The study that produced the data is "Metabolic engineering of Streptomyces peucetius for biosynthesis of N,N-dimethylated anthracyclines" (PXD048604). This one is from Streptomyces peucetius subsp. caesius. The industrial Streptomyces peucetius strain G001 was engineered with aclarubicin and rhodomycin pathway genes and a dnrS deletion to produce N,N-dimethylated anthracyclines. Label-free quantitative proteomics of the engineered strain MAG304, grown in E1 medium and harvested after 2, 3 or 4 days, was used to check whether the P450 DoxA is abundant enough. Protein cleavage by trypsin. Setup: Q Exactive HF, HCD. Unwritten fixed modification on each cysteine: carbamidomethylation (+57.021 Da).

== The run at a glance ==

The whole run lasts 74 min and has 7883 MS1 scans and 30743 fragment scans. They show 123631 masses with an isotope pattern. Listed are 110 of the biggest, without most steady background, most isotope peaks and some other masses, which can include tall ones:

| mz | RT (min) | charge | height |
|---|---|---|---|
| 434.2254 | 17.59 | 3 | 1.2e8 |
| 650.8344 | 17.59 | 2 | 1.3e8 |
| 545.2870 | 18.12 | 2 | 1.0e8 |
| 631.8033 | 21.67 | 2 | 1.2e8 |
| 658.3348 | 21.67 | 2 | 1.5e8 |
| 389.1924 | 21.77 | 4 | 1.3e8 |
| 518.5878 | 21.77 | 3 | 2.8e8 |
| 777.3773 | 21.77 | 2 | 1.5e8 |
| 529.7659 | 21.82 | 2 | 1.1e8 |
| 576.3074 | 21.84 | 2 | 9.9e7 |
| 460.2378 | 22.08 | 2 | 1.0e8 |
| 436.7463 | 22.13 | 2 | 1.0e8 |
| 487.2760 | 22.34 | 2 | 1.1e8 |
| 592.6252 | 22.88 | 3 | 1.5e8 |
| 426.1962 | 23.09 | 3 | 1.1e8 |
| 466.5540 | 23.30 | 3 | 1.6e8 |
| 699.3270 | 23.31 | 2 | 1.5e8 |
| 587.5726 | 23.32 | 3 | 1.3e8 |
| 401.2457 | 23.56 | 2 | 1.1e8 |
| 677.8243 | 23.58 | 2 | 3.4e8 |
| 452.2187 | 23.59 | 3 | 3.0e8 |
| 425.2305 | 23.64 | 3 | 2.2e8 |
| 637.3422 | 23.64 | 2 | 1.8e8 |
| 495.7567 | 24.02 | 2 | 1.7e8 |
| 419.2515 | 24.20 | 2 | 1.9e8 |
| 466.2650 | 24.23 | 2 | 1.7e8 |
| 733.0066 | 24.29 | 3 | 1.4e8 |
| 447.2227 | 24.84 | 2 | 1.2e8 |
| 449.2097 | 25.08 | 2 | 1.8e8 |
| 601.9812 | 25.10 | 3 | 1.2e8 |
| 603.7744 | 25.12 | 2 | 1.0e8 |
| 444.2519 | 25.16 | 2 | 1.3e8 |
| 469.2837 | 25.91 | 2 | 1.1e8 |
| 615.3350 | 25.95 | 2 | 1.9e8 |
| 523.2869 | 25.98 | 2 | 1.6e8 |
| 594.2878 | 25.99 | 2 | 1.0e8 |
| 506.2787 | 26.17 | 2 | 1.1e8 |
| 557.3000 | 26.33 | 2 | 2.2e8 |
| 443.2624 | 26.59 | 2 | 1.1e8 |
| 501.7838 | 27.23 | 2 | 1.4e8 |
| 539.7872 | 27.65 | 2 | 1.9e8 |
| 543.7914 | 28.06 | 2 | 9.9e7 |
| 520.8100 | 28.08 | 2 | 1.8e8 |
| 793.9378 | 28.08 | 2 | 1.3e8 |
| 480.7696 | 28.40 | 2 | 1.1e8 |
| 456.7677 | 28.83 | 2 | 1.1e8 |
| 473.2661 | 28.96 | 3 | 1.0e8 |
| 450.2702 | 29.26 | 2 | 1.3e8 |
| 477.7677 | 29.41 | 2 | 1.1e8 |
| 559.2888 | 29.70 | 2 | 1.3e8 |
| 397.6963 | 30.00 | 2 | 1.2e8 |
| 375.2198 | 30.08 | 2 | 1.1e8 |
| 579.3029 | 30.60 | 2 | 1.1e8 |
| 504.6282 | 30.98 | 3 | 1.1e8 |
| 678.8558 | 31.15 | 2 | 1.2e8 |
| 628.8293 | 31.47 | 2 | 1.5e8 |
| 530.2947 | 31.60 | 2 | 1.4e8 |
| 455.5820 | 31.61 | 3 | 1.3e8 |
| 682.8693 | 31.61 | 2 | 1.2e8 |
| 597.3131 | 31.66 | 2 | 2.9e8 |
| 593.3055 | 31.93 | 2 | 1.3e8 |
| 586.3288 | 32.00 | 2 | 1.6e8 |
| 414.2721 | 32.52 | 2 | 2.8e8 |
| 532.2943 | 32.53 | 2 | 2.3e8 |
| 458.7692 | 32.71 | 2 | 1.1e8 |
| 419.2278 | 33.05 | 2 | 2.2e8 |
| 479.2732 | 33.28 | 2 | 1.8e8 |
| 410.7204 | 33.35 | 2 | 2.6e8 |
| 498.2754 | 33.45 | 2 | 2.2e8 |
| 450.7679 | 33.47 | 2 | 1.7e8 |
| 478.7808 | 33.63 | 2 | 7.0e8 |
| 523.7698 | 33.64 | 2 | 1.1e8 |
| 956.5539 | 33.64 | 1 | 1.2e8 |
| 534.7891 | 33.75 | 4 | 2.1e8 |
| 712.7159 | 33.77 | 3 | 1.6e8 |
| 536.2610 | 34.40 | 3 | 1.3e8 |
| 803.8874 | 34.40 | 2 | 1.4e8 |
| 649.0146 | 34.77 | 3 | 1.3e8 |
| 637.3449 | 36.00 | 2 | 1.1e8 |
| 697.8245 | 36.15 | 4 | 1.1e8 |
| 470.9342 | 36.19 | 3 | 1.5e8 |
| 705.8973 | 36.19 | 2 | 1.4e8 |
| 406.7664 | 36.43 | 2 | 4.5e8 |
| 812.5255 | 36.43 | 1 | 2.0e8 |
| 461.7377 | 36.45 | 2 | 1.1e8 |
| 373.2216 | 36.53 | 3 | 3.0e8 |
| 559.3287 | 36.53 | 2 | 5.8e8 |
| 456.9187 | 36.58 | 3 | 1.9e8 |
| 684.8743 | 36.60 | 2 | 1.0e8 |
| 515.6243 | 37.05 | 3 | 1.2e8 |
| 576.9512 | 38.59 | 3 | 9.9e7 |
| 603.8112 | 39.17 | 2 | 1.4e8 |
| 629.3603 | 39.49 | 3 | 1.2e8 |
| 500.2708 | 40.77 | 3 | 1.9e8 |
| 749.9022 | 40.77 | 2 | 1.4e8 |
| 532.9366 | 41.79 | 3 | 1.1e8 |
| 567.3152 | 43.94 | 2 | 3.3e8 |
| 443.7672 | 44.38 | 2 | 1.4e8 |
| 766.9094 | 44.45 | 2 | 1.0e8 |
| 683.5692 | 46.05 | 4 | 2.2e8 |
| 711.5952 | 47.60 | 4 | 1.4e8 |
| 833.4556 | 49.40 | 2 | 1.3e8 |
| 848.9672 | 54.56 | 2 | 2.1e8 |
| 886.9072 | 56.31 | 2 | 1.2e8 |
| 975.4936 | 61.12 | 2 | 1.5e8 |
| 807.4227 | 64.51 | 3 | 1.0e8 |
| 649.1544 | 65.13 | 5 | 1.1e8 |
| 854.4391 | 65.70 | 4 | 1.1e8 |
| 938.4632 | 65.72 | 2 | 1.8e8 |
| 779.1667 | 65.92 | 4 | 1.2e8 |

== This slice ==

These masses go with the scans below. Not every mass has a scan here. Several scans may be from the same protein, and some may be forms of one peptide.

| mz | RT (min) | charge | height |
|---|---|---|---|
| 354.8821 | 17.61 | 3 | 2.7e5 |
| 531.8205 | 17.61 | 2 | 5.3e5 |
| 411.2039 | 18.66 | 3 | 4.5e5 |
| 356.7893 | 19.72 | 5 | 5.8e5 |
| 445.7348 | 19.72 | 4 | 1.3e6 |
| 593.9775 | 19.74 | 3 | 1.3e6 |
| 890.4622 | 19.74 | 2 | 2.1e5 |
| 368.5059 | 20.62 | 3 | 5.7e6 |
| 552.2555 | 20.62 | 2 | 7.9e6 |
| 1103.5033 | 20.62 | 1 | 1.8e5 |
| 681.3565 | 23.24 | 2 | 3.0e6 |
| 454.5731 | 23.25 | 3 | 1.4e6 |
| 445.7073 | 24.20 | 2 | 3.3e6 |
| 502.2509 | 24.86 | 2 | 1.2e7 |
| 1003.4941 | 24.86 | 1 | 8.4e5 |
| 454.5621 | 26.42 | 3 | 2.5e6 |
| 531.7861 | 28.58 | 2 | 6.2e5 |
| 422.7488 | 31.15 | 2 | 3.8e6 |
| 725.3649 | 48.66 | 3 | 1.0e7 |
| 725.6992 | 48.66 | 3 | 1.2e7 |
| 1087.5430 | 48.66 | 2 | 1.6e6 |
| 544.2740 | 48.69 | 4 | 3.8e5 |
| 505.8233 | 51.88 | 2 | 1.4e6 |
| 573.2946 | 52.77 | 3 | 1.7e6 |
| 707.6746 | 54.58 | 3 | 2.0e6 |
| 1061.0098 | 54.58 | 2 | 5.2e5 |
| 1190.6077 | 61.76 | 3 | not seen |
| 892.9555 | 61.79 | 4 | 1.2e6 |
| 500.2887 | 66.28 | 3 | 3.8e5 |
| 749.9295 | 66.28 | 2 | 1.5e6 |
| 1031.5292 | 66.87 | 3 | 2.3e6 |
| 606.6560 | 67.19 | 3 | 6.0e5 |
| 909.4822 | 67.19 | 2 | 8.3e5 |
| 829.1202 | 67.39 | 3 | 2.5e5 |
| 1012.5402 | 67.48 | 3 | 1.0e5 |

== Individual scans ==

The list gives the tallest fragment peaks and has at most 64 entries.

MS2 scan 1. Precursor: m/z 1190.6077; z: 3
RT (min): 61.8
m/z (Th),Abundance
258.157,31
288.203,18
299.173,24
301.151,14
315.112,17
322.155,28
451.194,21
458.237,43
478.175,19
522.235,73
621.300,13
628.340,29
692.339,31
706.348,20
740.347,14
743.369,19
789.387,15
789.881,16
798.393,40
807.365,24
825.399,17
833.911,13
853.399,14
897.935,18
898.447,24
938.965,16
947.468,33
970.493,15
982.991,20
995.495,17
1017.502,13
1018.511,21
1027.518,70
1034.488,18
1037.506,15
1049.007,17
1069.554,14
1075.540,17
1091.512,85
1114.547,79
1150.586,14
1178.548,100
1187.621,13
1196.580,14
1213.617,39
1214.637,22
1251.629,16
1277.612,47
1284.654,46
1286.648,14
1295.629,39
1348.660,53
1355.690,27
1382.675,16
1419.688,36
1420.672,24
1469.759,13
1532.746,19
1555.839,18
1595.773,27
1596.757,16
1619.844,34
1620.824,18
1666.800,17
Peptide call: AATNLQSHATSNVSNVAQVAALAAVSGNLDAVAEM(+15.99)R at M+2
Confidence in the match: high, 99%
Explained peaks: y2 at 322.155; y3 at 451.194; y4 at 522.235; y5 at 621.300; y6 at 692.339; y7 at 807.365; y9 at 1034.488; y10 at 1091.512; y11 at 1178.548; y12 at 1277.612; y13 at 1348.660; y14 at 1419.688; b10 at 995.495; b12 at 1196.580; b13 at 1295.629; b14 at 1382.675; b16 at 1595.773; b16++ at 798.393; b17 at 1666.800; b17++ at 833.911; b18++ at 897.935; b19++ at 947.468; b20++ at 982.991; b21++ at 1018.511; y2-CH4SO at 258.157; y4-CH4SO at 458.237; y6-CH4SO at 628.340; y7-CH4SO at 743.369; y9-CH4SO at 970.493; y10-CH4SO at 1027.518; y11-CH4SO at 1114.547; y12-CH4SO at 1213.617; y13-CH4SO at 1284.654; y14-CH4SO at 1355.690; b15-NH3++ at 740.347; b16-H2O++ at 789.387; b16-NH3++ at 789.881; b17-NH3++ at 825.399; b19-NH3++ at 938.965; internal-VAQ at 299.173; internal-SNV at 301.151

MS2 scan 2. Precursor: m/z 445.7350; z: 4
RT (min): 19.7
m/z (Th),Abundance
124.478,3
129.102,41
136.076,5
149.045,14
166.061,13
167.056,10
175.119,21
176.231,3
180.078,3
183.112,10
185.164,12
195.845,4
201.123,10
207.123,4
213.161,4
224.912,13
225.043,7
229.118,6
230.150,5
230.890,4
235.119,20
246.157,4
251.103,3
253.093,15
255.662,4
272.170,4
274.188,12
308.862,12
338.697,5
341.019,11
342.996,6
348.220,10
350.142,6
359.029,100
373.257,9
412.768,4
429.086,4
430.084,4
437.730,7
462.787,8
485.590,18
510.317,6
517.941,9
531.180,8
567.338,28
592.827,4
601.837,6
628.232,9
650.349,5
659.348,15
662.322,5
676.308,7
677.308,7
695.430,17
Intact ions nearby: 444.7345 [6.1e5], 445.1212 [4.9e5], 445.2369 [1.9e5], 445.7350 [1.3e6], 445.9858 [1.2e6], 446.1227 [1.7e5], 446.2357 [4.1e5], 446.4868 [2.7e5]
Peptide call: IDPHDYDTKKGHVVR
Confidence in the match: high, 99%
Explained peaks: y1 at 175.119; y2 at 274.188; y3 at 373.257; y4 at 510.317; y4++ at 255.662; y5 at 567.338; y6 at 695.430; y6++ at 348.220; y8++ at 462.787; y8+++ at 308.862; y10++ at 601.837; y11++ at 659.348; y12+++ at 485.590; y13+++ at 517.941; b2 at 229.118; y10-H2O++ at 592.827; y11-H2O++ at 650.349; a2 at 201.123; immonium Y at 136.076

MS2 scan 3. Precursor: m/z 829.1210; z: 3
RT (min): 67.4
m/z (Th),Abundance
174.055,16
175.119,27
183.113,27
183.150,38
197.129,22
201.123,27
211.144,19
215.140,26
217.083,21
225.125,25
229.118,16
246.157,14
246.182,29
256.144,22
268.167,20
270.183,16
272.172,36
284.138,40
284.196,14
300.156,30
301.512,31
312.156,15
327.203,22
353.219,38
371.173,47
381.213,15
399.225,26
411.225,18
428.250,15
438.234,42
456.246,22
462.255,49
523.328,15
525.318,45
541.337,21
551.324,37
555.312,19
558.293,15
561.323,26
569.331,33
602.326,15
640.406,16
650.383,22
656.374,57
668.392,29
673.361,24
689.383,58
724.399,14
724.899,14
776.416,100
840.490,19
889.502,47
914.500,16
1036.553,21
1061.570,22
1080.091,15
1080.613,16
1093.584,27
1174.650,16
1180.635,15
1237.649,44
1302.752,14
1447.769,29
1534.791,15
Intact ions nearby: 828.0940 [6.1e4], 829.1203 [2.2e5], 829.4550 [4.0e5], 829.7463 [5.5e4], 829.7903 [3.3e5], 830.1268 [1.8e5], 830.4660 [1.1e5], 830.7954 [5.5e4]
Peptide call: ELGVGIVPWSPLGSGFLSGAVSEVK
Confidence in the match: high, 99%
Explained peaks: y2 at 246.182; y4 at 462.255; y5 at 561.323; y7 at 689.383; y8 at 776.416; y9 at 889.502; y10 at 1036.553; y11 at 1093.584; y12 at 1180.635; y13 at 1237.649; y15 at 1447.769; y15++ at 724.399; y16 at 1534.791; b3 at 300.156; b4 at 399.225; b5 at 456.246; b6 at 569.331; b7 at 668.392; b2-H2O at 225.125; b4-H2O at 381.213; b5-H2O at 438.234; b6-H2O at 551.324; b7-H2O at 650.383; a2 at 215.140; a5 at 428.250; a6 at 541.337; a7 at 640.406; internal-PL-CO at 183.150; internal-VP at 197.129; internal-PL at 211.144; internal-SE at 217.083; internal-EV at 229.118; internal-PW-CO at 256.144; internal-PLG at 268.167; internal-LGV at 270.183; internal-PW at 284.138; internal-LGVG at 327.203; internal-PWS at 371.173; y15++ M+1 at 724.899
Likely interfering peptide: VTQPVDVFIADKLFQLASTAAPR, 3+, precursor 829.80. Ions: y1 at 175.119; b2 at 201.123; y2 at 272.172; y6 at 602.326; y7 at 673.361; y9 at 914.500; y10 at 1061.570; y12 at 1302.752

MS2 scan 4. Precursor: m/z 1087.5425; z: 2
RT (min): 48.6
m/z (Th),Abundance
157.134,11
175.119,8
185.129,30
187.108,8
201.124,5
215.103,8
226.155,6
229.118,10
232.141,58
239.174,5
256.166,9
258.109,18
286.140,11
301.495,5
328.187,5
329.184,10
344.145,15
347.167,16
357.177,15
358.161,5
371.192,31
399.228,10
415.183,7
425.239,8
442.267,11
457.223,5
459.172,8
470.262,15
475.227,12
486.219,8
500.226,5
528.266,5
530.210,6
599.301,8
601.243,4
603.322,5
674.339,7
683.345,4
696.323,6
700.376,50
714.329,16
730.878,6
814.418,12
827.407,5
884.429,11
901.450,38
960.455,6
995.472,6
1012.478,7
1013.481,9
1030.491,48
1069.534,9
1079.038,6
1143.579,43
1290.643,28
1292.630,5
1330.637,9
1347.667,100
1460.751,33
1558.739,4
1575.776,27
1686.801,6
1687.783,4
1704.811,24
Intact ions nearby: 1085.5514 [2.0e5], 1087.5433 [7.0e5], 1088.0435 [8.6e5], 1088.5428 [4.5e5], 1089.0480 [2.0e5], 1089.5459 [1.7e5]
Peptide call: LAADVEDLGFIESNPKQDGR
Confidence in the match: high, 99%
Explained peaks: y1 at 175.119; y2 at 232.141; y3 at 347.167; y4 at 475.227; y5 at 603.322; y6 at 700.376; y7 at 814.418; y8 at 901.450; y9 at 1030.491; y10 at 1143.579; y11 at 1290.643; y12 at 1347.667; y12++ at 674.339; y13 at 1460.751; y13++ at 730.878; y14 at 1575.776; y15 at 1704.811; y18++ at 995.472; b2 at 185.129; b3 at 256.166; b4 at 371.192; b5 at 470.262; b6 at 599.301; b7 at 714.329; b9 at 884.429; y6-NH3 at 683.345; y9-H2O at 1012.478; y12-NH3 at 1330.637; y14-NH3 at 1558.739; y15-H2O at 1686.801; y15-NH3 at 1687.783; b7-H2O at 696.323; a2 at 157.134; a5 at 442.267; internal-DV-CO at 187.108; internal-VE-CO at 201.124; internal-DV at 215.103; internal-PK at 226.155; internal-VE at 229.118; internal-AAD at 258.109; internal-ADV at 286.140; internal-DVE at 344.145; internal-AADV at 357.177; internal-EDL at 358.161; internal-ADVE at 415.183; internal-DVED at 459.172

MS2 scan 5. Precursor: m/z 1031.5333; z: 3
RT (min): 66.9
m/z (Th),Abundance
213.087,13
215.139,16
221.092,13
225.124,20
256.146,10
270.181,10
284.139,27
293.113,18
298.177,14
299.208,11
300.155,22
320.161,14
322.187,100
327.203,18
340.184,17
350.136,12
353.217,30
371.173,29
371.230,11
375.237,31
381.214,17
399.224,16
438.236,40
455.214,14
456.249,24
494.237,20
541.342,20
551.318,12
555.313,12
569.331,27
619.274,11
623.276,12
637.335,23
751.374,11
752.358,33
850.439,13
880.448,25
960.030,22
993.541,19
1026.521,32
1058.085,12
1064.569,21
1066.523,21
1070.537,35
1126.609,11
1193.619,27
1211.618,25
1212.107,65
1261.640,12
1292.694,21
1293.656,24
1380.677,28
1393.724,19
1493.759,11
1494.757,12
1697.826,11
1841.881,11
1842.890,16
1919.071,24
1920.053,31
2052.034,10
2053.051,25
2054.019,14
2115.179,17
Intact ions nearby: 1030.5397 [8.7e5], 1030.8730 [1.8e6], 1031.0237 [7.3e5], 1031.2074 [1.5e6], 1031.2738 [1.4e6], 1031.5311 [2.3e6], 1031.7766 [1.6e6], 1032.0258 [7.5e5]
Peptide call: ELGVGIVPWSPLGSGFLSGAVSEVKEGDFR at M+3
Confidence in the match: fairly high, 90%
Explained peaks: y2 at 322.187; y4 at 494.237; y5 at 623.276; y6 at 751.374; y7 at 850.439; y9 at 1066.523; y12 at 1293.656; y13 at 1380.677; y14 at 1493.759; y16 at 1697.826; y18 at 1841.881; y20 at 2052.034; y20++ at 1026.521; y23++ at 1211.618; b3 at 300.155; b4 at 399.224; b5 at 456.249; b6 at 569.331; b2-H2O at 225.124; b4-H2O at 381.214; b5-H2O at 438.236; b6-H2O at 551.318; a2 at 215.139; a4 at 371.230; internal-LGV at 270.181; internal-SPL at 298.177; internal-LGVG at 327.203; internal-PWS at 371.173; y14 M+1 at 1494.757; y18 M+1 at 1842.890; y20 M+1 at 2053.051

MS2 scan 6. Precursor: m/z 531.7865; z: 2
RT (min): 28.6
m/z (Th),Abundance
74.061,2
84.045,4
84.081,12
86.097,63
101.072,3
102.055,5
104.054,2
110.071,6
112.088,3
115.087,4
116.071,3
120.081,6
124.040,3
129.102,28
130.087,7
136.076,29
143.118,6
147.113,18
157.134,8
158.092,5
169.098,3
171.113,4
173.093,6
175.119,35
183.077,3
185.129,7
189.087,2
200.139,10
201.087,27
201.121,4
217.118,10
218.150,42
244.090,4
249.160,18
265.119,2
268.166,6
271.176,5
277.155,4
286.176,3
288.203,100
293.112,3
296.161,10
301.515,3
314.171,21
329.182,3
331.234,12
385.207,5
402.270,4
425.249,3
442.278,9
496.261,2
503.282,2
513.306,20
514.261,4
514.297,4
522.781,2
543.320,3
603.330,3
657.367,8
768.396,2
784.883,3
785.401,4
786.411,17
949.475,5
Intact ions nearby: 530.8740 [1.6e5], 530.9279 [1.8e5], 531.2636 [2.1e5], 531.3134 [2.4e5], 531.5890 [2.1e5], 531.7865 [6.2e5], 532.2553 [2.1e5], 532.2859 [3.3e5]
Peptide call: IYENTPGLR
Confidence in the match: high, 99%
Explained peaks: y1 at 175.119; y2 at 288.203; y4 at 442.278; y5 at 543.320; y6 at 657.367; y7 at 786.411; y8 at 949.475; b2 at 277.155; y1-NH3 at 158.092; y2-NH3 at 271.176; y4-NH3 at 425.249; y7-H2O at 768.396; a2 at 249.160; p-H2O++ at 522.781; internal-GL-CO at 143.118; internal-GL at 171.113; internal-YE-CO at 265.119; internal-PGL at 268.166; internal-YE at 293.112; immonium T at 74.061; immonium E-H2O at 84.045; immonium L/I at 86.097; immonium E at 102.055; immonium R-NH3 at 112.088; immonium Y at 136.076

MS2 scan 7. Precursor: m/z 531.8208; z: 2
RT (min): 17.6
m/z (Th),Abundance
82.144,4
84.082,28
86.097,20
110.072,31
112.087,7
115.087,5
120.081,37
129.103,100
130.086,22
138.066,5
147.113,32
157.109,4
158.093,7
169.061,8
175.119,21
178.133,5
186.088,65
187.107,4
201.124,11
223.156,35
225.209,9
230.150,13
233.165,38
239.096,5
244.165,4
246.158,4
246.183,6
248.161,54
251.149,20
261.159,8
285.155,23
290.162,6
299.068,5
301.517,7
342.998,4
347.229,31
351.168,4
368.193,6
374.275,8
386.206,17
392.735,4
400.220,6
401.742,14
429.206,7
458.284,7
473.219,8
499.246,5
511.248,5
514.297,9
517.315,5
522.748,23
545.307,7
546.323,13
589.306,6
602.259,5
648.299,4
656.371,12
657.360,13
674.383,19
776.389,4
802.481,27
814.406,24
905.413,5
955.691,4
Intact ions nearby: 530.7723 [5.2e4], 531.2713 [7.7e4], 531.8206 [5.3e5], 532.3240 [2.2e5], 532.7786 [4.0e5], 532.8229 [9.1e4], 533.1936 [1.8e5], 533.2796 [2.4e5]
Peptide call: FLKQGDKVK
Confidence in the match: high, 99%
Explained peaks: y1 at 147.113; y2 at 246.183; y3 at 374.275; y5 at 546.323; y6 at 674.383; y7 at 802.481; y7++ at 401.742; y8++ at 458.284; b2 at 261.159; b4 at 517.315; y1-H2O at 129.103; y1-NH3 at 130.086; y6-H2O at 656.371; y6-NH3 at 657.360; y7-H2O++ at 392.735; b7-H2O++ at 400.220; a2 at 233.165; internal-KQGD at 429.206; immonium K-NH3 at 84.082; immonium L/I at 86.097; immonium F at 120.081

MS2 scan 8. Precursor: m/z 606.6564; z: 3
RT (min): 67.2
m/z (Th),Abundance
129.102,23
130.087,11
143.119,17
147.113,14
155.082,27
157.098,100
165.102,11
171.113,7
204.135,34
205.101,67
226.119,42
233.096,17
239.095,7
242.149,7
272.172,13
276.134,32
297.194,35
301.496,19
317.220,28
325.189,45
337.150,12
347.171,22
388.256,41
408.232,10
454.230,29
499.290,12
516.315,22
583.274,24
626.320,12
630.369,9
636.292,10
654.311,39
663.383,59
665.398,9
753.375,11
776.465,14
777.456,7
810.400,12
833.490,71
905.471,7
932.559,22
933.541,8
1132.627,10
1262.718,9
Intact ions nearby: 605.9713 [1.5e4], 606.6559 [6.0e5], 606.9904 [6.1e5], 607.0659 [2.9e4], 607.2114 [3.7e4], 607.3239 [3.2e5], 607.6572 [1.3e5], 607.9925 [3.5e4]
Peptide call: TMPGAVEEAVGLFQALGK
Confidence in the match: high, 99%
Explained peaks: y1 at 147.113; y2 at 204.135; y3 at 317.220; y4 at 388.256; y5 at 516.315; y6 at 663.383; y7 at 776.465; y8 at 833.490; y9 at 932.559; b2 at 233.096; y1-H2O at 129.102; y1-NH3 at 130.087; y5-NH3 at 499.290; a2 at 205.101; internal-AV-CO at 143.119; internal-PG at 155.082; internal-VG at 157.098; internal-AV at 171.113; internal-PGA at 226.119; internal-ALG at 242.149; internal-FQ at 276.134; internal-PGAV at 325.189; internal-FQA at 347.171; internal-PGAVE at 454.230; internal-PGAVEE at 583.274

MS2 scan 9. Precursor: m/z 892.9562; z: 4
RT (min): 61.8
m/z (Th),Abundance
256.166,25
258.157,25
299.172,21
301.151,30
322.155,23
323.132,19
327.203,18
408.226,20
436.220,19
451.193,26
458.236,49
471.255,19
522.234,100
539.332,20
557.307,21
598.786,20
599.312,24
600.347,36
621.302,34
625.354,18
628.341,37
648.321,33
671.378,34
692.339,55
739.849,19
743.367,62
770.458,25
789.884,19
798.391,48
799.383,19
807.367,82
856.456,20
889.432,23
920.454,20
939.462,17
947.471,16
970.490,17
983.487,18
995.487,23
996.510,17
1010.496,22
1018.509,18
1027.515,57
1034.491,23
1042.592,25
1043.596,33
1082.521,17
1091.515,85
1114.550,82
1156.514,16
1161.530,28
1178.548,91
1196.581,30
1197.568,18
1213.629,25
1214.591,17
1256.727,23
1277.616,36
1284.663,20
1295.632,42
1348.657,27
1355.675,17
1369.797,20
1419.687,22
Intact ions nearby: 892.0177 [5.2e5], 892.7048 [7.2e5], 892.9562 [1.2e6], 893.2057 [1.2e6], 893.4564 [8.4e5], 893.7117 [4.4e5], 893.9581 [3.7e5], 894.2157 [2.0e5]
Peptide call: AATNLQSHATSNVSNVAQVAALAAVSGNLDAVAEM(+15.99)R at M+1
Confidence in the match: high, 99%
Explained peaks: y2 at 322.155; y3 at 451.193; y4 at 522.234; y5 at 621.302; y6 at 692.339; y7 at 807.367; y8 at 920.454; y9 at 1034.491; y10 at 1091.515; y11 at 1178.548; y12 at 1277.616; y13 at 1348.657; y14 at 1419.687; b5 at 471.255; b6 at 599.312; b10 at 995.487; b11 at 1082.521; b12++ at 598.786; b13 at 1295.632; b13++ at 648.321; b16++ at 798.391; b19++ at 947.471; b21++ at 1018.509; y2-CH4SO at 258.157; y4-CH4SO at 458.236; y5-CH4SO at 557.307; y6-CH4SO at 628.341; y7-CH4SO at 743.367; y8-CH4SO at 856.456; y9-CH4SO at 970.490; y10-CH4SO at 1027.515; y11-CH4SO at 1114.550; y11-NH3 at 1161.530; b15-H2O++ at 739.849; b16-NH3++ at 789.884; b18-NH3++ at 889.432; internal-AAL at 256.166; internal-VAQ at 299.172; internal-SNV at 301.151; internal-AALA at 327.203

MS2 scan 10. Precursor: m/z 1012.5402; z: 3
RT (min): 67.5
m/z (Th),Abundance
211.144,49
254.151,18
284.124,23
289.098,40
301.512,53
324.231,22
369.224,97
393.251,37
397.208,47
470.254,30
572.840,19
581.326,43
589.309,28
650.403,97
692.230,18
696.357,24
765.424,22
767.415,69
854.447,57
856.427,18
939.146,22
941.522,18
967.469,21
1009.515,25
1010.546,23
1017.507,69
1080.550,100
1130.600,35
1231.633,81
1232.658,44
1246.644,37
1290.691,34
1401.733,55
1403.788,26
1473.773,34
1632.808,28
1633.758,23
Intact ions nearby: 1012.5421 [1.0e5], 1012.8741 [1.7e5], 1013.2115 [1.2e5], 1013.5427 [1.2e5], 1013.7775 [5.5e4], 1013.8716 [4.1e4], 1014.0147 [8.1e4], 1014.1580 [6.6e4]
Peptide call: IPEGLALDEAAPLLCAGITLYSPLSHWK
Confidence in the match: high, 99%
Explained peaks: y3 at 470.254; y6 at 767.415; y7 at 854.447; y8 at 1017.507; y9 at 1130.600; y10 at 1231.633; y12 at 1401.733; y14 at 1632.808; b2 at 211.144; b4 at 397.208; b6 at 581.326; b10 at 1009.515; b11 at 1080.550; b13 at 1290.691; b14 at 1403.788; internal-PEG at 284.124

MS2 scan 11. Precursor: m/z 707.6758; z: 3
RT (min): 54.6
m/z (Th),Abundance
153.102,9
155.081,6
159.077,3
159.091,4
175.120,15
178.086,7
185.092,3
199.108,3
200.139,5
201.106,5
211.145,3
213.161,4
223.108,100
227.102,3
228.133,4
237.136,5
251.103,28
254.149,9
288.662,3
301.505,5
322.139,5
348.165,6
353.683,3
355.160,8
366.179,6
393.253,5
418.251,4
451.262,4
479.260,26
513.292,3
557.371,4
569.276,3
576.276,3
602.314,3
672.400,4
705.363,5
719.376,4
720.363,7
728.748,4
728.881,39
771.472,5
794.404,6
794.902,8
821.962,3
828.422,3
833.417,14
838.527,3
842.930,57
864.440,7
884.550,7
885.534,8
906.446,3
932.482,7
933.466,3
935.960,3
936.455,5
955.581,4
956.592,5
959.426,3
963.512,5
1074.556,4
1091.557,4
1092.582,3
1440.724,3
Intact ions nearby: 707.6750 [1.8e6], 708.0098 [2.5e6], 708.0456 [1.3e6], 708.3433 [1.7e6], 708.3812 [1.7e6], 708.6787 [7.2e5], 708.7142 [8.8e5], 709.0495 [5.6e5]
Peptide call: SYADPMPGVWEIEVESRR
Confidence in the match: fairly high, 90%
Explained peaks: y1 at 175.120; y3 at 418.251; y9++ at 602.314; y12++ at 728.881; y13++ at 794.404; y14++ at 842.930; y16++ at 935.960; b2 at 251.103; b3 at 322.139; y12-NH3++ at 720.363; a2 at 223.108; internal-PG at 155.081; internal-PGV at 254.149; internal-PGVWE at 569.276; immonium W at 159.091; y13++ M+1 at 794.902; y16++ M+1 at 936.455

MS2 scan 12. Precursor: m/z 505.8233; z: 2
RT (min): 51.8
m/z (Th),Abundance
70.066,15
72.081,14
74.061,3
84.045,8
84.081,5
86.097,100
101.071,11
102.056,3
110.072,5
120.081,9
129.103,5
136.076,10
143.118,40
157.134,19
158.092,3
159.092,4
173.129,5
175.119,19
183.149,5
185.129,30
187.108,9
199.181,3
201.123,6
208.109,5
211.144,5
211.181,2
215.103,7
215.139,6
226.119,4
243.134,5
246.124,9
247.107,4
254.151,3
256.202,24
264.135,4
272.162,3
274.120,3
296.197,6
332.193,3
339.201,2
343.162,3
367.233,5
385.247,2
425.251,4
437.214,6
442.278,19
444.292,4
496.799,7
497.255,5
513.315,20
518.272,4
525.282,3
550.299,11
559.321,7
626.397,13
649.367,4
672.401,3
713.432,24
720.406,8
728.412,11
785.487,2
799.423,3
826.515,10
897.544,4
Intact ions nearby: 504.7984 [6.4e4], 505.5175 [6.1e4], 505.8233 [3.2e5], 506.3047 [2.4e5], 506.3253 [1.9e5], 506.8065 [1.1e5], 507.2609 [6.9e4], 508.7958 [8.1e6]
Peptide call: IALSLAPLGR
Confidence in the match: high, 99%
Explained peaks: y1 at 175.119; y4 at 442.278; y5 at 513.315; y6 at 626.397; y7 at 713.432; y8 at 826.515; b2 at 185.129; b4 at 385.247; y1-NH3 at 158.092; y4-NH3 at 425.251; b4-H2O at 367.233; a2 at 157.134; internal-LS-CO at 173.129; internal-PL-CO at 183.149; internal-LS at 201.123; internal-PL at 211.144; internal-ALS-H2O at 254.151; internal-ALS at 272.162; internal-APLG at 339.201; immonium P at 70.066; immonium L/I at 86.097

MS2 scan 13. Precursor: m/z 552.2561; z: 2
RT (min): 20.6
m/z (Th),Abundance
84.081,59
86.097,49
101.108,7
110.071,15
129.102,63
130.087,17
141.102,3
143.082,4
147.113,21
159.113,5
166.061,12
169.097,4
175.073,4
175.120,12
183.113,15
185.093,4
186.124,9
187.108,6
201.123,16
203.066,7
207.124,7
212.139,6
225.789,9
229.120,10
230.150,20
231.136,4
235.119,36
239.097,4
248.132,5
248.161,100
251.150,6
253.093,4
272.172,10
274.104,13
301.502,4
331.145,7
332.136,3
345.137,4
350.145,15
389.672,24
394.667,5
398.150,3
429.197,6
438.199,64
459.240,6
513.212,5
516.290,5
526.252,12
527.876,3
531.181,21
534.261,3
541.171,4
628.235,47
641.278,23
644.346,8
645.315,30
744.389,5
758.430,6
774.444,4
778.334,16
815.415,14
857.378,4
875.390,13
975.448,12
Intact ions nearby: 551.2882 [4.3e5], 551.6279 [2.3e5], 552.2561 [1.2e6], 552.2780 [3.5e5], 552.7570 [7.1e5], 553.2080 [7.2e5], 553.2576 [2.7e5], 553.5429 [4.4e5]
Peptide call: IDPHDYDTK
Confidence in the match: high, 99%
Explained peaks: y1 at 147.113; y2 at 248.161; y4 at 526.252; y5 at 641.278; y6 at 778.334; y6++ at 389.672; y7 at 875.390; y7++ at 438.199; b2 at 229.120; y1-H2O at 129.102; y1-NH3 at 130.087; y2-H2O at 230.150; y2-NH3 at 231.136; y7-H2O at 857.378; y7-H2O++ at 429.197; a2 at 201.123; internal-PH-CO at 207.124; internal-PH at 235.119; internal-HD at 253.093; internal-DPH at 350.145; internal-PHDY at 513.212; internal-HDYD at 531.181; internal-PHDYD at 628.235; immonium K-NH3 at 84.081; immonium L/I at 86.097; immonium K at 101.108; immonium H at 110.071

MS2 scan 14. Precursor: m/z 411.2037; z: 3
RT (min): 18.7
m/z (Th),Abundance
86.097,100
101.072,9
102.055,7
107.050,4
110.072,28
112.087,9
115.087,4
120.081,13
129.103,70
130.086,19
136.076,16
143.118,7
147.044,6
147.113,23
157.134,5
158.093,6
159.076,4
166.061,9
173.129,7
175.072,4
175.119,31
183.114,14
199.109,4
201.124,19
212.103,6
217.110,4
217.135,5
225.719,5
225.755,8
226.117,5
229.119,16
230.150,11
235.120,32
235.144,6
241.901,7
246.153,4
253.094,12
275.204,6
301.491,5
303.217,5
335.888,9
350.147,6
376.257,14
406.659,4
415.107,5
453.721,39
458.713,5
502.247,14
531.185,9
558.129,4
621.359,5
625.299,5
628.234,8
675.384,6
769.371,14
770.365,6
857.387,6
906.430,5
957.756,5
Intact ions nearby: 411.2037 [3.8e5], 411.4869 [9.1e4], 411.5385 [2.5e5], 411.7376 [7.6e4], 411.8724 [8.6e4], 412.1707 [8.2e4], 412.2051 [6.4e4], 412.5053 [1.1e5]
Relative to scan 13, this peptide measures about 128.09 Da heavier. Recurring here: that scan's b2 and y1. Shifted by that mass, divided by the ion's charge: that scan's y2 to 376.257 (y3 here), y5 to 769.371 (y6 here), y6 to 906.430 (y7 here), y6++ to 453.721 (y7++ here), y7++ to 502.247 (y8++ here).
Peptide call: IDPHDYDTKK
Confidence in the match: high, 99%
Explained peaks: y1 at 147.113; y2 at 275.204; y3 at 376.257; y6 at 769.371; y7 at 906.430; y7++ at 453.721; y8++ at 502.247; b2 at 229.119; y1-H2O at 129.103; y1-NH3 at 130.086; a2 at 201.124; internal-TK at 230.150; internal-PH at 235.120; internal-HD at 253.094; internal-DPH at 350.147; internal-HDYD at 531.185; internal-PHDYD at 628.234; immonium L/I at 86.097; immonium H at 110.072; immonium Y at 136.076

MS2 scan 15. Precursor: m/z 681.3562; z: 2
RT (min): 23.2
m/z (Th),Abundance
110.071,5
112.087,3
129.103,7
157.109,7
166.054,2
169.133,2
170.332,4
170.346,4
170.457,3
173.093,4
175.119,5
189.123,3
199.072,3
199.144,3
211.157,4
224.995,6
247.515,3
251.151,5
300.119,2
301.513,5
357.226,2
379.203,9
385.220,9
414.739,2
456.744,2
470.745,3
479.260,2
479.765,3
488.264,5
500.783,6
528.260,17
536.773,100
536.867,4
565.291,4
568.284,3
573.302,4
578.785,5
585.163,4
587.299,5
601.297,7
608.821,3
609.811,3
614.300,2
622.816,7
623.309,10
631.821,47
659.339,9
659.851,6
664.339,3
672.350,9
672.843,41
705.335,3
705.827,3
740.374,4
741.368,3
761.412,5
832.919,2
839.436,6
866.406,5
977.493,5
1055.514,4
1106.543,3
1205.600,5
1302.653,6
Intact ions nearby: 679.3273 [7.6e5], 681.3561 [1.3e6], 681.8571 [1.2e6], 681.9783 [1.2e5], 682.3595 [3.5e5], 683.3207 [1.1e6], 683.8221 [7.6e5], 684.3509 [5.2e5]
Peptide call: RVESERVTDTAV
Confidence in the match: high, 99%
Explained peaks: y2 at 189.123; y7 at 761.412; y9 at 977.493; y10 at 1106.543; y11 at 1205.600; b3 at 385.220; b5 at 601.297; b6++ at 379.203; b8++ at 479.260; b9++ at 536.773; b10++ at 587.299; b11++ at 622.816; b6-NH3 at 740.374; b7-NH3 at 839.436; b8-NH3++ at 470.745; b9-NH3 at 1055.514; b9-NH3++ at 528.260; b10-NH3++ at 578.785; b11-NH3++ at 614.300; a3 at 357.226; a5 at 573.302; p-H2O++ at 672.350; p-NH3++ at 672.843; internal-TA at 173.093; immonium R-NH3 at 112.087

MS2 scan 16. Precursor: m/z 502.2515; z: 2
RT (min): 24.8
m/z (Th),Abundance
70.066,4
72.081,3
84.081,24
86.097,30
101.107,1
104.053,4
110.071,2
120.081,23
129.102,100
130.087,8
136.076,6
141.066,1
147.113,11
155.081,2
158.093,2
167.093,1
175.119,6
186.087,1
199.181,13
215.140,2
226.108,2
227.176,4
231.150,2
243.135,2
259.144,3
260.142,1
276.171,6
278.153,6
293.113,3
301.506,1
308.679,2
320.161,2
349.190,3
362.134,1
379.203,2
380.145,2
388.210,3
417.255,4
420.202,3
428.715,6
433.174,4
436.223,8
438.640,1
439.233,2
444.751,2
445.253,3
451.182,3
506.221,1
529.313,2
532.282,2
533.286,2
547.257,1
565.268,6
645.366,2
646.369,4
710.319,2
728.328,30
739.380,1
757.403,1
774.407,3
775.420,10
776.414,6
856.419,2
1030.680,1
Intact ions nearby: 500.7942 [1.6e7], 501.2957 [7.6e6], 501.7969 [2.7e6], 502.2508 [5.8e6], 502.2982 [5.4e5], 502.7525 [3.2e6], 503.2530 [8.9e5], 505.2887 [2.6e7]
Peptide call: FKYESAMK
Confidence in the match: high, 99%
Explained peaks: y1 at 147.113; y2 at 278.153; y3 at 349.190; y4 at 436.223; y5 at 565.268; y6 at 728.328; y7 at 856.419; y7++ at 428.715; b2 at 276.171; b3 at 439.233; y1-H2O at 129.102; y1-NH3 at 130.087; y2-H2O at 260.142; y5-H2O at 547.257; y6-H2O at 710.319; y7-NH3++ at 420.202; b2-NH3 at 259.144; internal-YES-H2O at 362.134; internal-YES at 380.145; internal-YESA at 451.182; immonium K-NH3 at 84.081; immonium K at 101.107; immonium M at 104.053; immonium F at 120.081; immonium Y at 136.076
Likely interfering peptide: IIELDKNR, 2+, precursor 500.79. Ions: y1 at 175.119; b2 at 227.176; y3 at 417.255; y4 at 532.282; y5 at 645.366; y6 at 774.407

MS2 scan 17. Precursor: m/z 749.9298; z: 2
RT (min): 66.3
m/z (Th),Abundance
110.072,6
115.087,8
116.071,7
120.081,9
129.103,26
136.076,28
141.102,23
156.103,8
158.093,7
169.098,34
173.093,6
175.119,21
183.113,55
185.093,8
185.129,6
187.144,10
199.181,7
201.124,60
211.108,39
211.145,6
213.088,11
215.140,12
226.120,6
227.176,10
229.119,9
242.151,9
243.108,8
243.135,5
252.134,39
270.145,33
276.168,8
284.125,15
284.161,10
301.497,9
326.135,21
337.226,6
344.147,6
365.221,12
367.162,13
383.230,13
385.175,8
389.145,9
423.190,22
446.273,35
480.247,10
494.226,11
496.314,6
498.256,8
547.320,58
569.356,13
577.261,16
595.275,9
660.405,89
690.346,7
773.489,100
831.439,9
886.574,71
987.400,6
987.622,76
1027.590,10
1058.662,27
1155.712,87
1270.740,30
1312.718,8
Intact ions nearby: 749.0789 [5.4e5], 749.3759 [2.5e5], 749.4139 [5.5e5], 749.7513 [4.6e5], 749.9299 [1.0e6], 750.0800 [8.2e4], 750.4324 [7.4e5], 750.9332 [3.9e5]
Peptide call: EVDPATLLLTGLTR
Confidence in the match: high, 99%
Explained peaks: y1 at 175.119; y2 at 276.168; y4 at 446.273; y5 at 547.320; y6 at 660.405; y7 at 773.489; y8 at 886.574; y9 at 987.622; y10 at 1058.662; y11 at 1155.712; y12 at 1270.740; b2 at 229.119; b3 at 344.147; y1-NH3 at 158.093; y11-H2O++ at 569.356; b2-H2O at 211.108; b3-H2O at 326.135; b4-H2O at 423.190; b5-H2O at 494.226; b6-H2O at 595.275; a2 at 201.124; internal-PA-CO at 141.102; internal-PA at 169.098; internal-AT at 173.093; internal-DP-CO at 185.093; internal-TL-CO at 187.144; internal-LL-CO at 199.181; internal-DP at 213.088; internal-TL at 215.140; internal-LL at 227.176; internal-PAT-H2O at 252.134; internal-PAT at 270.145; internal-DPA at 284.125; internal-PATL at 383.230; internal-DPAT at 385.175; internal-PATLL at 496.314

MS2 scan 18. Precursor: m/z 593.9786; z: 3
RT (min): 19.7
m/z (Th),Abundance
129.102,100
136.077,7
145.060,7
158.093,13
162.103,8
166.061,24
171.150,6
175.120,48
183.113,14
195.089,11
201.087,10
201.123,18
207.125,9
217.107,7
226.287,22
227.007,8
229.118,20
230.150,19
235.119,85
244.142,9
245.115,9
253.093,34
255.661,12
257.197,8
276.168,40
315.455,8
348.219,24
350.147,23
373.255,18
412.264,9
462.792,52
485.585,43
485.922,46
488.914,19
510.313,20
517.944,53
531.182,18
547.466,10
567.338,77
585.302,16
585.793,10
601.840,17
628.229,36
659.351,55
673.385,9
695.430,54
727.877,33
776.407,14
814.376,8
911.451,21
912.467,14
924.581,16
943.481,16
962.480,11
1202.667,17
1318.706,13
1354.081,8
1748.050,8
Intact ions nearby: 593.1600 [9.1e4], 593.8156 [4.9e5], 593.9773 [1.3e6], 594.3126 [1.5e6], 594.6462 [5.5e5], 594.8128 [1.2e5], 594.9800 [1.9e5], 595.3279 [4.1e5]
The same neutral mass as scan 2, at another charge and at about the same time. Recurring here: scan 2's y4, y4++, y5, y6, y6++, y8++, y10++ and y11++.
Peptide call: IDPHDYDTKKGHVVR
Confidence in the match: high, 99%
Explained peaks: y1 at 175.120; y3 at 373.255; y4 at 510.313; y4++ at 255.661; y5 at 567.338; y6 at 695.430; y6++ at 348.219; y7++ at 412.264; y8 at 924.581; y8++ at 462.792; y10 at 1202.667; y10++ at 601.840; y11++ at 659.351; y12++ at 727.877; y13++ at 776.407; b2 at 229.118; y1-NH3 at 158.093; a2 at 201.123; internal-DPH at 350.147; internal-HDYD at 531.182; immonium Y at 136.077

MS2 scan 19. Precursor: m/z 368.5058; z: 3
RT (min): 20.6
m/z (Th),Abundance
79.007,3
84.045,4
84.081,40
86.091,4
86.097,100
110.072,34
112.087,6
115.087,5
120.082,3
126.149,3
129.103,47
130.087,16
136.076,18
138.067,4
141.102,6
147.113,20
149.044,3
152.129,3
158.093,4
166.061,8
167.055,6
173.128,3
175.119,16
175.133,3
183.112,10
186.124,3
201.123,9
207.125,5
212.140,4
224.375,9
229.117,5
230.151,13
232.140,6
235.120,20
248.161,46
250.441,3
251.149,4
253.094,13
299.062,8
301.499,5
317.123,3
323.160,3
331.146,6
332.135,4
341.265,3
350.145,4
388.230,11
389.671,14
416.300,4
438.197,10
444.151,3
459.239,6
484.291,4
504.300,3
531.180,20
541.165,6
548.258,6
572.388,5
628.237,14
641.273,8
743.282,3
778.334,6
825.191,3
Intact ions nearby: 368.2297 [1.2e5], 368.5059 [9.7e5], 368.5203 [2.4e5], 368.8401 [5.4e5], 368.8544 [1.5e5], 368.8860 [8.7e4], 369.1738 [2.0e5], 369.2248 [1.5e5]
The same neutral mass as scan 13, at another charge and at about the same time. The peaks in common include that scan's b2, y1, y2, y5, y6, y6++ and y7++.
Peptide call: IDPHDYDTK
Confidence in the match: high, 99%
Explained peaks: y1 at 147.113; y2 at 248.161; y5 at 641.273; y6 at 778.334; y6++ at 389.671; y7++ at 438.197; b2 at 229.117; y1-H2O at 129.103; y1-NH3 at 130.087; y2-H2O at 230.151; a2 at 201.123; internal-PH-CO at 207.125; internal-PH at 235.120; internal-HD at 253.094; internal-DPH at 350.145; internal-HDYD at 531.180; internal-PHDYD at 628.237; immonium K-NH3 at 84.081; immonium L/I at 86.097; immonium H at 110.072; immonium Y at 136.076

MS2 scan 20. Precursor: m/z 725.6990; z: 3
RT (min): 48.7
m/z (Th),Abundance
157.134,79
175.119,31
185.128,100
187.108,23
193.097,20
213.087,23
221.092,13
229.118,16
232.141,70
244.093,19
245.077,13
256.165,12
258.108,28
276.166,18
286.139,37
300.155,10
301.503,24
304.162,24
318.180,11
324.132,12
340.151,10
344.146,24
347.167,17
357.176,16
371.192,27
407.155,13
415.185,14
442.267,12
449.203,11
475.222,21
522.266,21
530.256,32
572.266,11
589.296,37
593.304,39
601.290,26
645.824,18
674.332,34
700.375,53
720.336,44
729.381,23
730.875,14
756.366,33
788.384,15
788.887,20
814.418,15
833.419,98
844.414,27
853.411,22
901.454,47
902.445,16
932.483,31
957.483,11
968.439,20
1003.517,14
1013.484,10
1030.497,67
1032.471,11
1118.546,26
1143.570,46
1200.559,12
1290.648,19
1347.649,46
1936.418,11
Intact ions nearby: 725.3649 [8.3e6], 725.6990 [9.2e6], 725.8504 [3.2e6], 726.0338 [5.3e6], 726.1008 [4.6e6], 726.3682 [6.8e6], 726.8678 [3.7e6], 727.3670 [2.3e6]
Peptide call: LAADVEDLGFIESNPKQDGR at M+1
Confidence in the match: high, 99%
Explained peaks: y1 at 175.119; y2 at 232.141; y3 at 347.167; y4 at 475.222; y6 at 700.375; y7 at 814.418; y8 at 901.454; y9 at 1030.497; y10 at 1143.570; y11 at 1290.648; y11++ at 645.824; y12 at 1347.649; y12++ at 674.332; y13++ at 730.875; y14++ at 788.384; y16++ at 902.445; b2 at 185.128; b3 at 256.165; b4 at 371.192; y15-NH3++ at 844.414; b10-H2O at 1013.484; a2 at 157.134; internal-VE at 229.118; internal-QD at 244.093; internal-ED at 245.077; internal-AAD at 258.108; internal-ADV at 286.139; internal-LGF at 318.180; internal-DVE at 344.146; internal-AADV at 357.176; internal-ADVE at 415.185; y14++ M+1 at 788.887

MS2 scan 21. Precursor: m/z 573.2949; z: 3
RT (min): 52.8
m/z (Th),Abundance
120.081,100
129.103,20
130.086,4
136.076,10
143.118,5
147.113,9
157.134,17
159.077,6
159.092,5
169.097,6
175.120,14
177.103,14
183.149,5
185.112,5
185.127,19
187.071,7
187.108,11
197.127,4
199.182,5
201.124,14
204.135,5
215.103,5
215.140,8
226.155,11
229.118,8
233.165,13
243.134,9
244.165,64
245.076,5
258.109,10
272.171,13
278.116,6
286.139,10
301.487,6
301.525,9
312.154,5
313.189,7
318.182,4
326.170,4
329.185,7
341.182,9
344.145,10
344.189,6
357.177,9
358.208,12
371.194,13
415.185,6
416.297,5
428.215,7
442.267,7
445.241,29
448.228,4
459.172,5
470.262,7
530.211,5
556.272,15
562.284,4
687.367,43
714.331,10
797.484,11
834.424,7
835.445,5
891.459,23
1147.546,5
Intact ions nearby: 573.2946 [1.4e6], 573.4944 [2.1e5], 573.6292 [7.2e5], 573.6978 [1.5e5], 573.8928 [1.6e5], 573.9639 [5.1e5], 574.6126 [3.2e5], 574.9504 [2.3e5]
Compared with scan 4, this peptide measures about 456.21 Da lighter. Shared peaks include that scan's b2, b4, b5 and b7. Moved by the same mass: scan 4's y5 to 147.113 (y1 here), y6 to 244.165 (y2 here), y7 to 358.208 (y3 here), y8 to 445.241 (y4 here), y10 to 687.367 (y6 here).
Peptide call: LAADVEDLGFIESNPK
Confidence in the match: high, 99%
Explained peaks: y1 at 147.113; y2 at 244.165; y3 at 358.208; y4 at 445.241; y6 at 687.367; y6++ at 344.189; y8 at 891.459; b2 at 185.127; b4 at 371.194; b5 at 470.262; b7 at 714.331; y1-H2O at 129.103; y1-NH3 at 130.086; y2-H2O at 226.155; y3-NH3 at 341.182; y4-NH3 at 428.215; y5-H2O at 556.272; a2 at 157.134; a5 at 442.267; internal-AD-CO at 159.077; internal-AD at 187.071; internal-DV-CO at 187.108; internal-VE-CO at 201.124; internal-DV at 215.103; internal-IE-CO at 215.140; internal-VE at 229.118; internal-IE at 243.134; internal-ED at 245.076; internal-AAD at 258.109; internal-ADV at 286.139; internal-LGF at 318.182; internal-DVE at 344.145; internal-AADV at 357.177; internal-ADVE at 415.185; internal-DVED at 459.172; immonium F at 120.081

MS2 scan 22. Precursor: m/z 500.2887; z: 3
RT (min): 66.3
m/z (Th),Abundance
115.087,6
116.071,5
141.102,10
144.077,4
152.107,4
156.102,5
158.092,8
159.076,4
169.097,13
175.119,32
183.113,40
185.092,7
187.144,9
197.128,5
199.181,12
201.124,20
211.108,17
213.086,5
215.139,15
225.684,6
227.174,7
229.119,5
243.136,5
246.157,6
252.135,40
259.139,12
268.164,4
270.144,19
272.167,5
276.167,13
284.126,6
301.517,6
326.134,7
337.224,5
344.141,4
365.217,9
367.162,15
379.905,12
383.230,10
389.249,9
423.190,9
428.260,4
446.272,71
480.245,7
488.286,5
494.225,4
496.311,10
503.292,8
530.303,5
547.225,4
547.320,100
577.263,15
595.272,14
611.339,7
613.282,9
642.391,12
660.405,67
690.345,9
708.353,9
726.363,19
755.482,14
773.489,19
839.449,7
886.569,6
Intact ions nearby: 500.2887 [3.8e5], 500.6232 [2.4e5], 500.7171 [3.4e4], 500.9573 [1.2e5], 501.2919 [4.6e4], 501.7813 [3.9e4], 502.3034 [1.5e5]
The same neutral mass as scan 17, in a different charge state and at about the same time. The peaks in common include that scan's b3, y1, y2, y4, y5, y6, y7 and y8.
Peptide call: EVDPATLLLTGLTR
Confidence in the match: high, 99%
Explained peaks: y1 at 175.119; y2 at 276.167; y3 at 389.249; y4 at 446.272; y5 at 547.320; y6 at 660.405; y7 at 773.489; y8 at 886.569; b2 at 229.119; b3 at 344.141; b6 at 613.282; b7 at 726.363; b8 at 839.449; y1-NH3 at 158.092; y2-NH3 at 259.139; y4-H2O at 428.260; y5-NH3 at 530.303; y6-H2O at 642.391; y7-H2O at 755.482; b2-H2O at 211.108; b3-H2O at 326.134; b4-H2O at 423.190; b5-H2O at 494.225; b6-H2O at 595.272; b7-H2O at 708.353; a2 at 201.124; internal-PA-CO at 141.102; internal-TG at 159.076; internal-PA at 169.097; internal-DP-CO at 185.092; internal-TL-CO at 187.144; internal-TL-H2O at 197.128; internal-LL-CO at 199.181; internal-DP at 213.086; internal-TL at 215.139; internal-LL at 227.174; internal-PAT-H2O at 252.135; internal-PAT at 270.144; internal-DPA at 284.126; internal-PATL at 383.230; internal-PATLL at 496.311

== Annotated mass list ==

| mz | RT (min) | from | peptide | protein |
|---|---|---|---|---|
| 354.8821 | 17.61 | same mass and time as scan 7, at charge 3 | FLKQGDKVK | infC |
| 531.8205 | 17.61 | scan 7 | FLKQGDKVK | infC |
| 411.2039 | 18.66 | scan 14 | IDPHDYDTKK | infC |
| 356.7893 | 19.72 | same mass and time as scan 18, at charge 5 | IDPHDYDTKKGHVVR | infC |
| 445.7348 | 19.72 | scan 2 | IDPHDYDTKKGHVVR | infC |
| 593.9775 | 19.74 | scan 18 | IDPHDYDTKKGHVVR | infC |
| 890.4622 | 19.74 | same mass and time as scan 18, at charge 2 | IDPHDYDTKKGHVVR | infC |
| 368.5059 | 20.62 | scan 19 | IDPHDYDTK | infC |
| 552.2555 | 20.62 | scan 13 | IDPHDYDTK | infC |
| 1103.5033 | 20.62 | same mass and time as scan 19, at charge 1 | IDPHDYDTK | infC |
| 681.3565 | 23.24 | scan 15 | RVESERVTDTAV | TIGR03089 family protein (A0ABY6I627) |
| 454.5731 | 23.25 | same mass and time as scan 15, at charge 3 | RVESERVTDTAV | TIGR03089 family protein (A0ABY6I627) |
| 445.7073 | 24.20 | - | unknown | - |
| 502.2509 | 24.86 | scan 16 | FKYESAMK | infC |
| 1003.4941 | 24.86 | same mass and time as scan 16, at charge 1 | FKYESAMK | infC |
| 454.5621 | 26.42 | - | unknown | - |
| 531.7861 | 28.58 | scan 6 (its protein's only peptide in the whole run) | IYENTPGLR | FAD-binding oxidoreductase (A0ABY6IDA9) (rests on one peptide) |
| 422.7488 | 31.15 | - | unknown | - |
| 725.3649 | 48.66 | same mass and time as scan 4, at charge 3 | LAADVEDLGFIESNPKQDGR | infC |
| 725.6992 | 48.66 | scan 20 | LAADVEDLGFIESNPKQDGR at M+1 | infC |
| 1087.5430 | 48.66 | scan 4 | LAADVEDLGFIESNPKQDGR | infC |
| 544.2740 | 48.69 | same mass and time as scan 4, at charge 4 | LAADVEDLGFIESNPKQDGR | infC |
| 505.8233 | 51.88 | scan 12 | IALSLAPLGR | TIGR03089 family protein (A0ABY6I627) |
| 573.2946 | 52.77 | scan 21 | LAADVEDLGFIESNPK | infC |
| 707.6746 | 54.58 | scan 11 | SYADPMPGVWEIEVESRR | - |
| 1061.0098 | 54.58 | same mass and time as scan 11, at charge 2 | SYADPMPGVWEIEVESRR | - |
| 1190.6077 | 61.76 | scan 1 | AATNLQSHATSNVSNVAQVAALAAVSGNLDAVAEM(+15.99)R at M+2 | - |
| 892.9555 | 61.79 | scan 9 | AATNLQSHATSNVSNVAQVAALAAVSGNLDAVAEM(+15.99)R at M+1 | - |
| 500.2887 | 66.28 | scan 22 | EVDPATLLLTGLTR | Metallopeptidase TldD-related protein (A0ABY6I3R9) |
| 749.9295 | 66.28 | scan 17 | EVDPATLLLTGLTR | Metallopeptidase TldD-related protein (A0ABY6I3R9) |
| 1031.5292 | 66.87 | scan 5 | ELGVGIVPWSPLGSGFLSGAVSEVKEGDFR at M+3 | - |
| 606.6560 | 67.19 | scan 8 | TMPGAVEEAVGLFQALGK | - |
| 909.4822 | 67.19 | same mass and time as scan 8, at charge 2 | TMPGAVEEAVGLFQALGK | - |
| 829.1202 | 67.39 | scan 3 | ELGVGIVPWSPLGSGFLSGAVSEVK | - |
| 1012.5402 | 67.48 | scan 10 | IPEGLALDEAAPLLCAGITLYSPLSHWK | - |

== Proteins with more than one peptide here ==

- Scans 2, 4, 7, 13, 14, 16, 18, 19, 20 and 21: 7 peptides of Translation initiation factor IF-3 (infC, A0ABY6I2H1). These scans cover residues 88-95, 117-140 and 163-182 of its 232 residues.
- Scans 12 and 15: 2 peptides of TIGR03089 family protein (OGH68_13840, A0ABY6I627). These scans cover residues 120-129 and 239-250 of its 250 residues.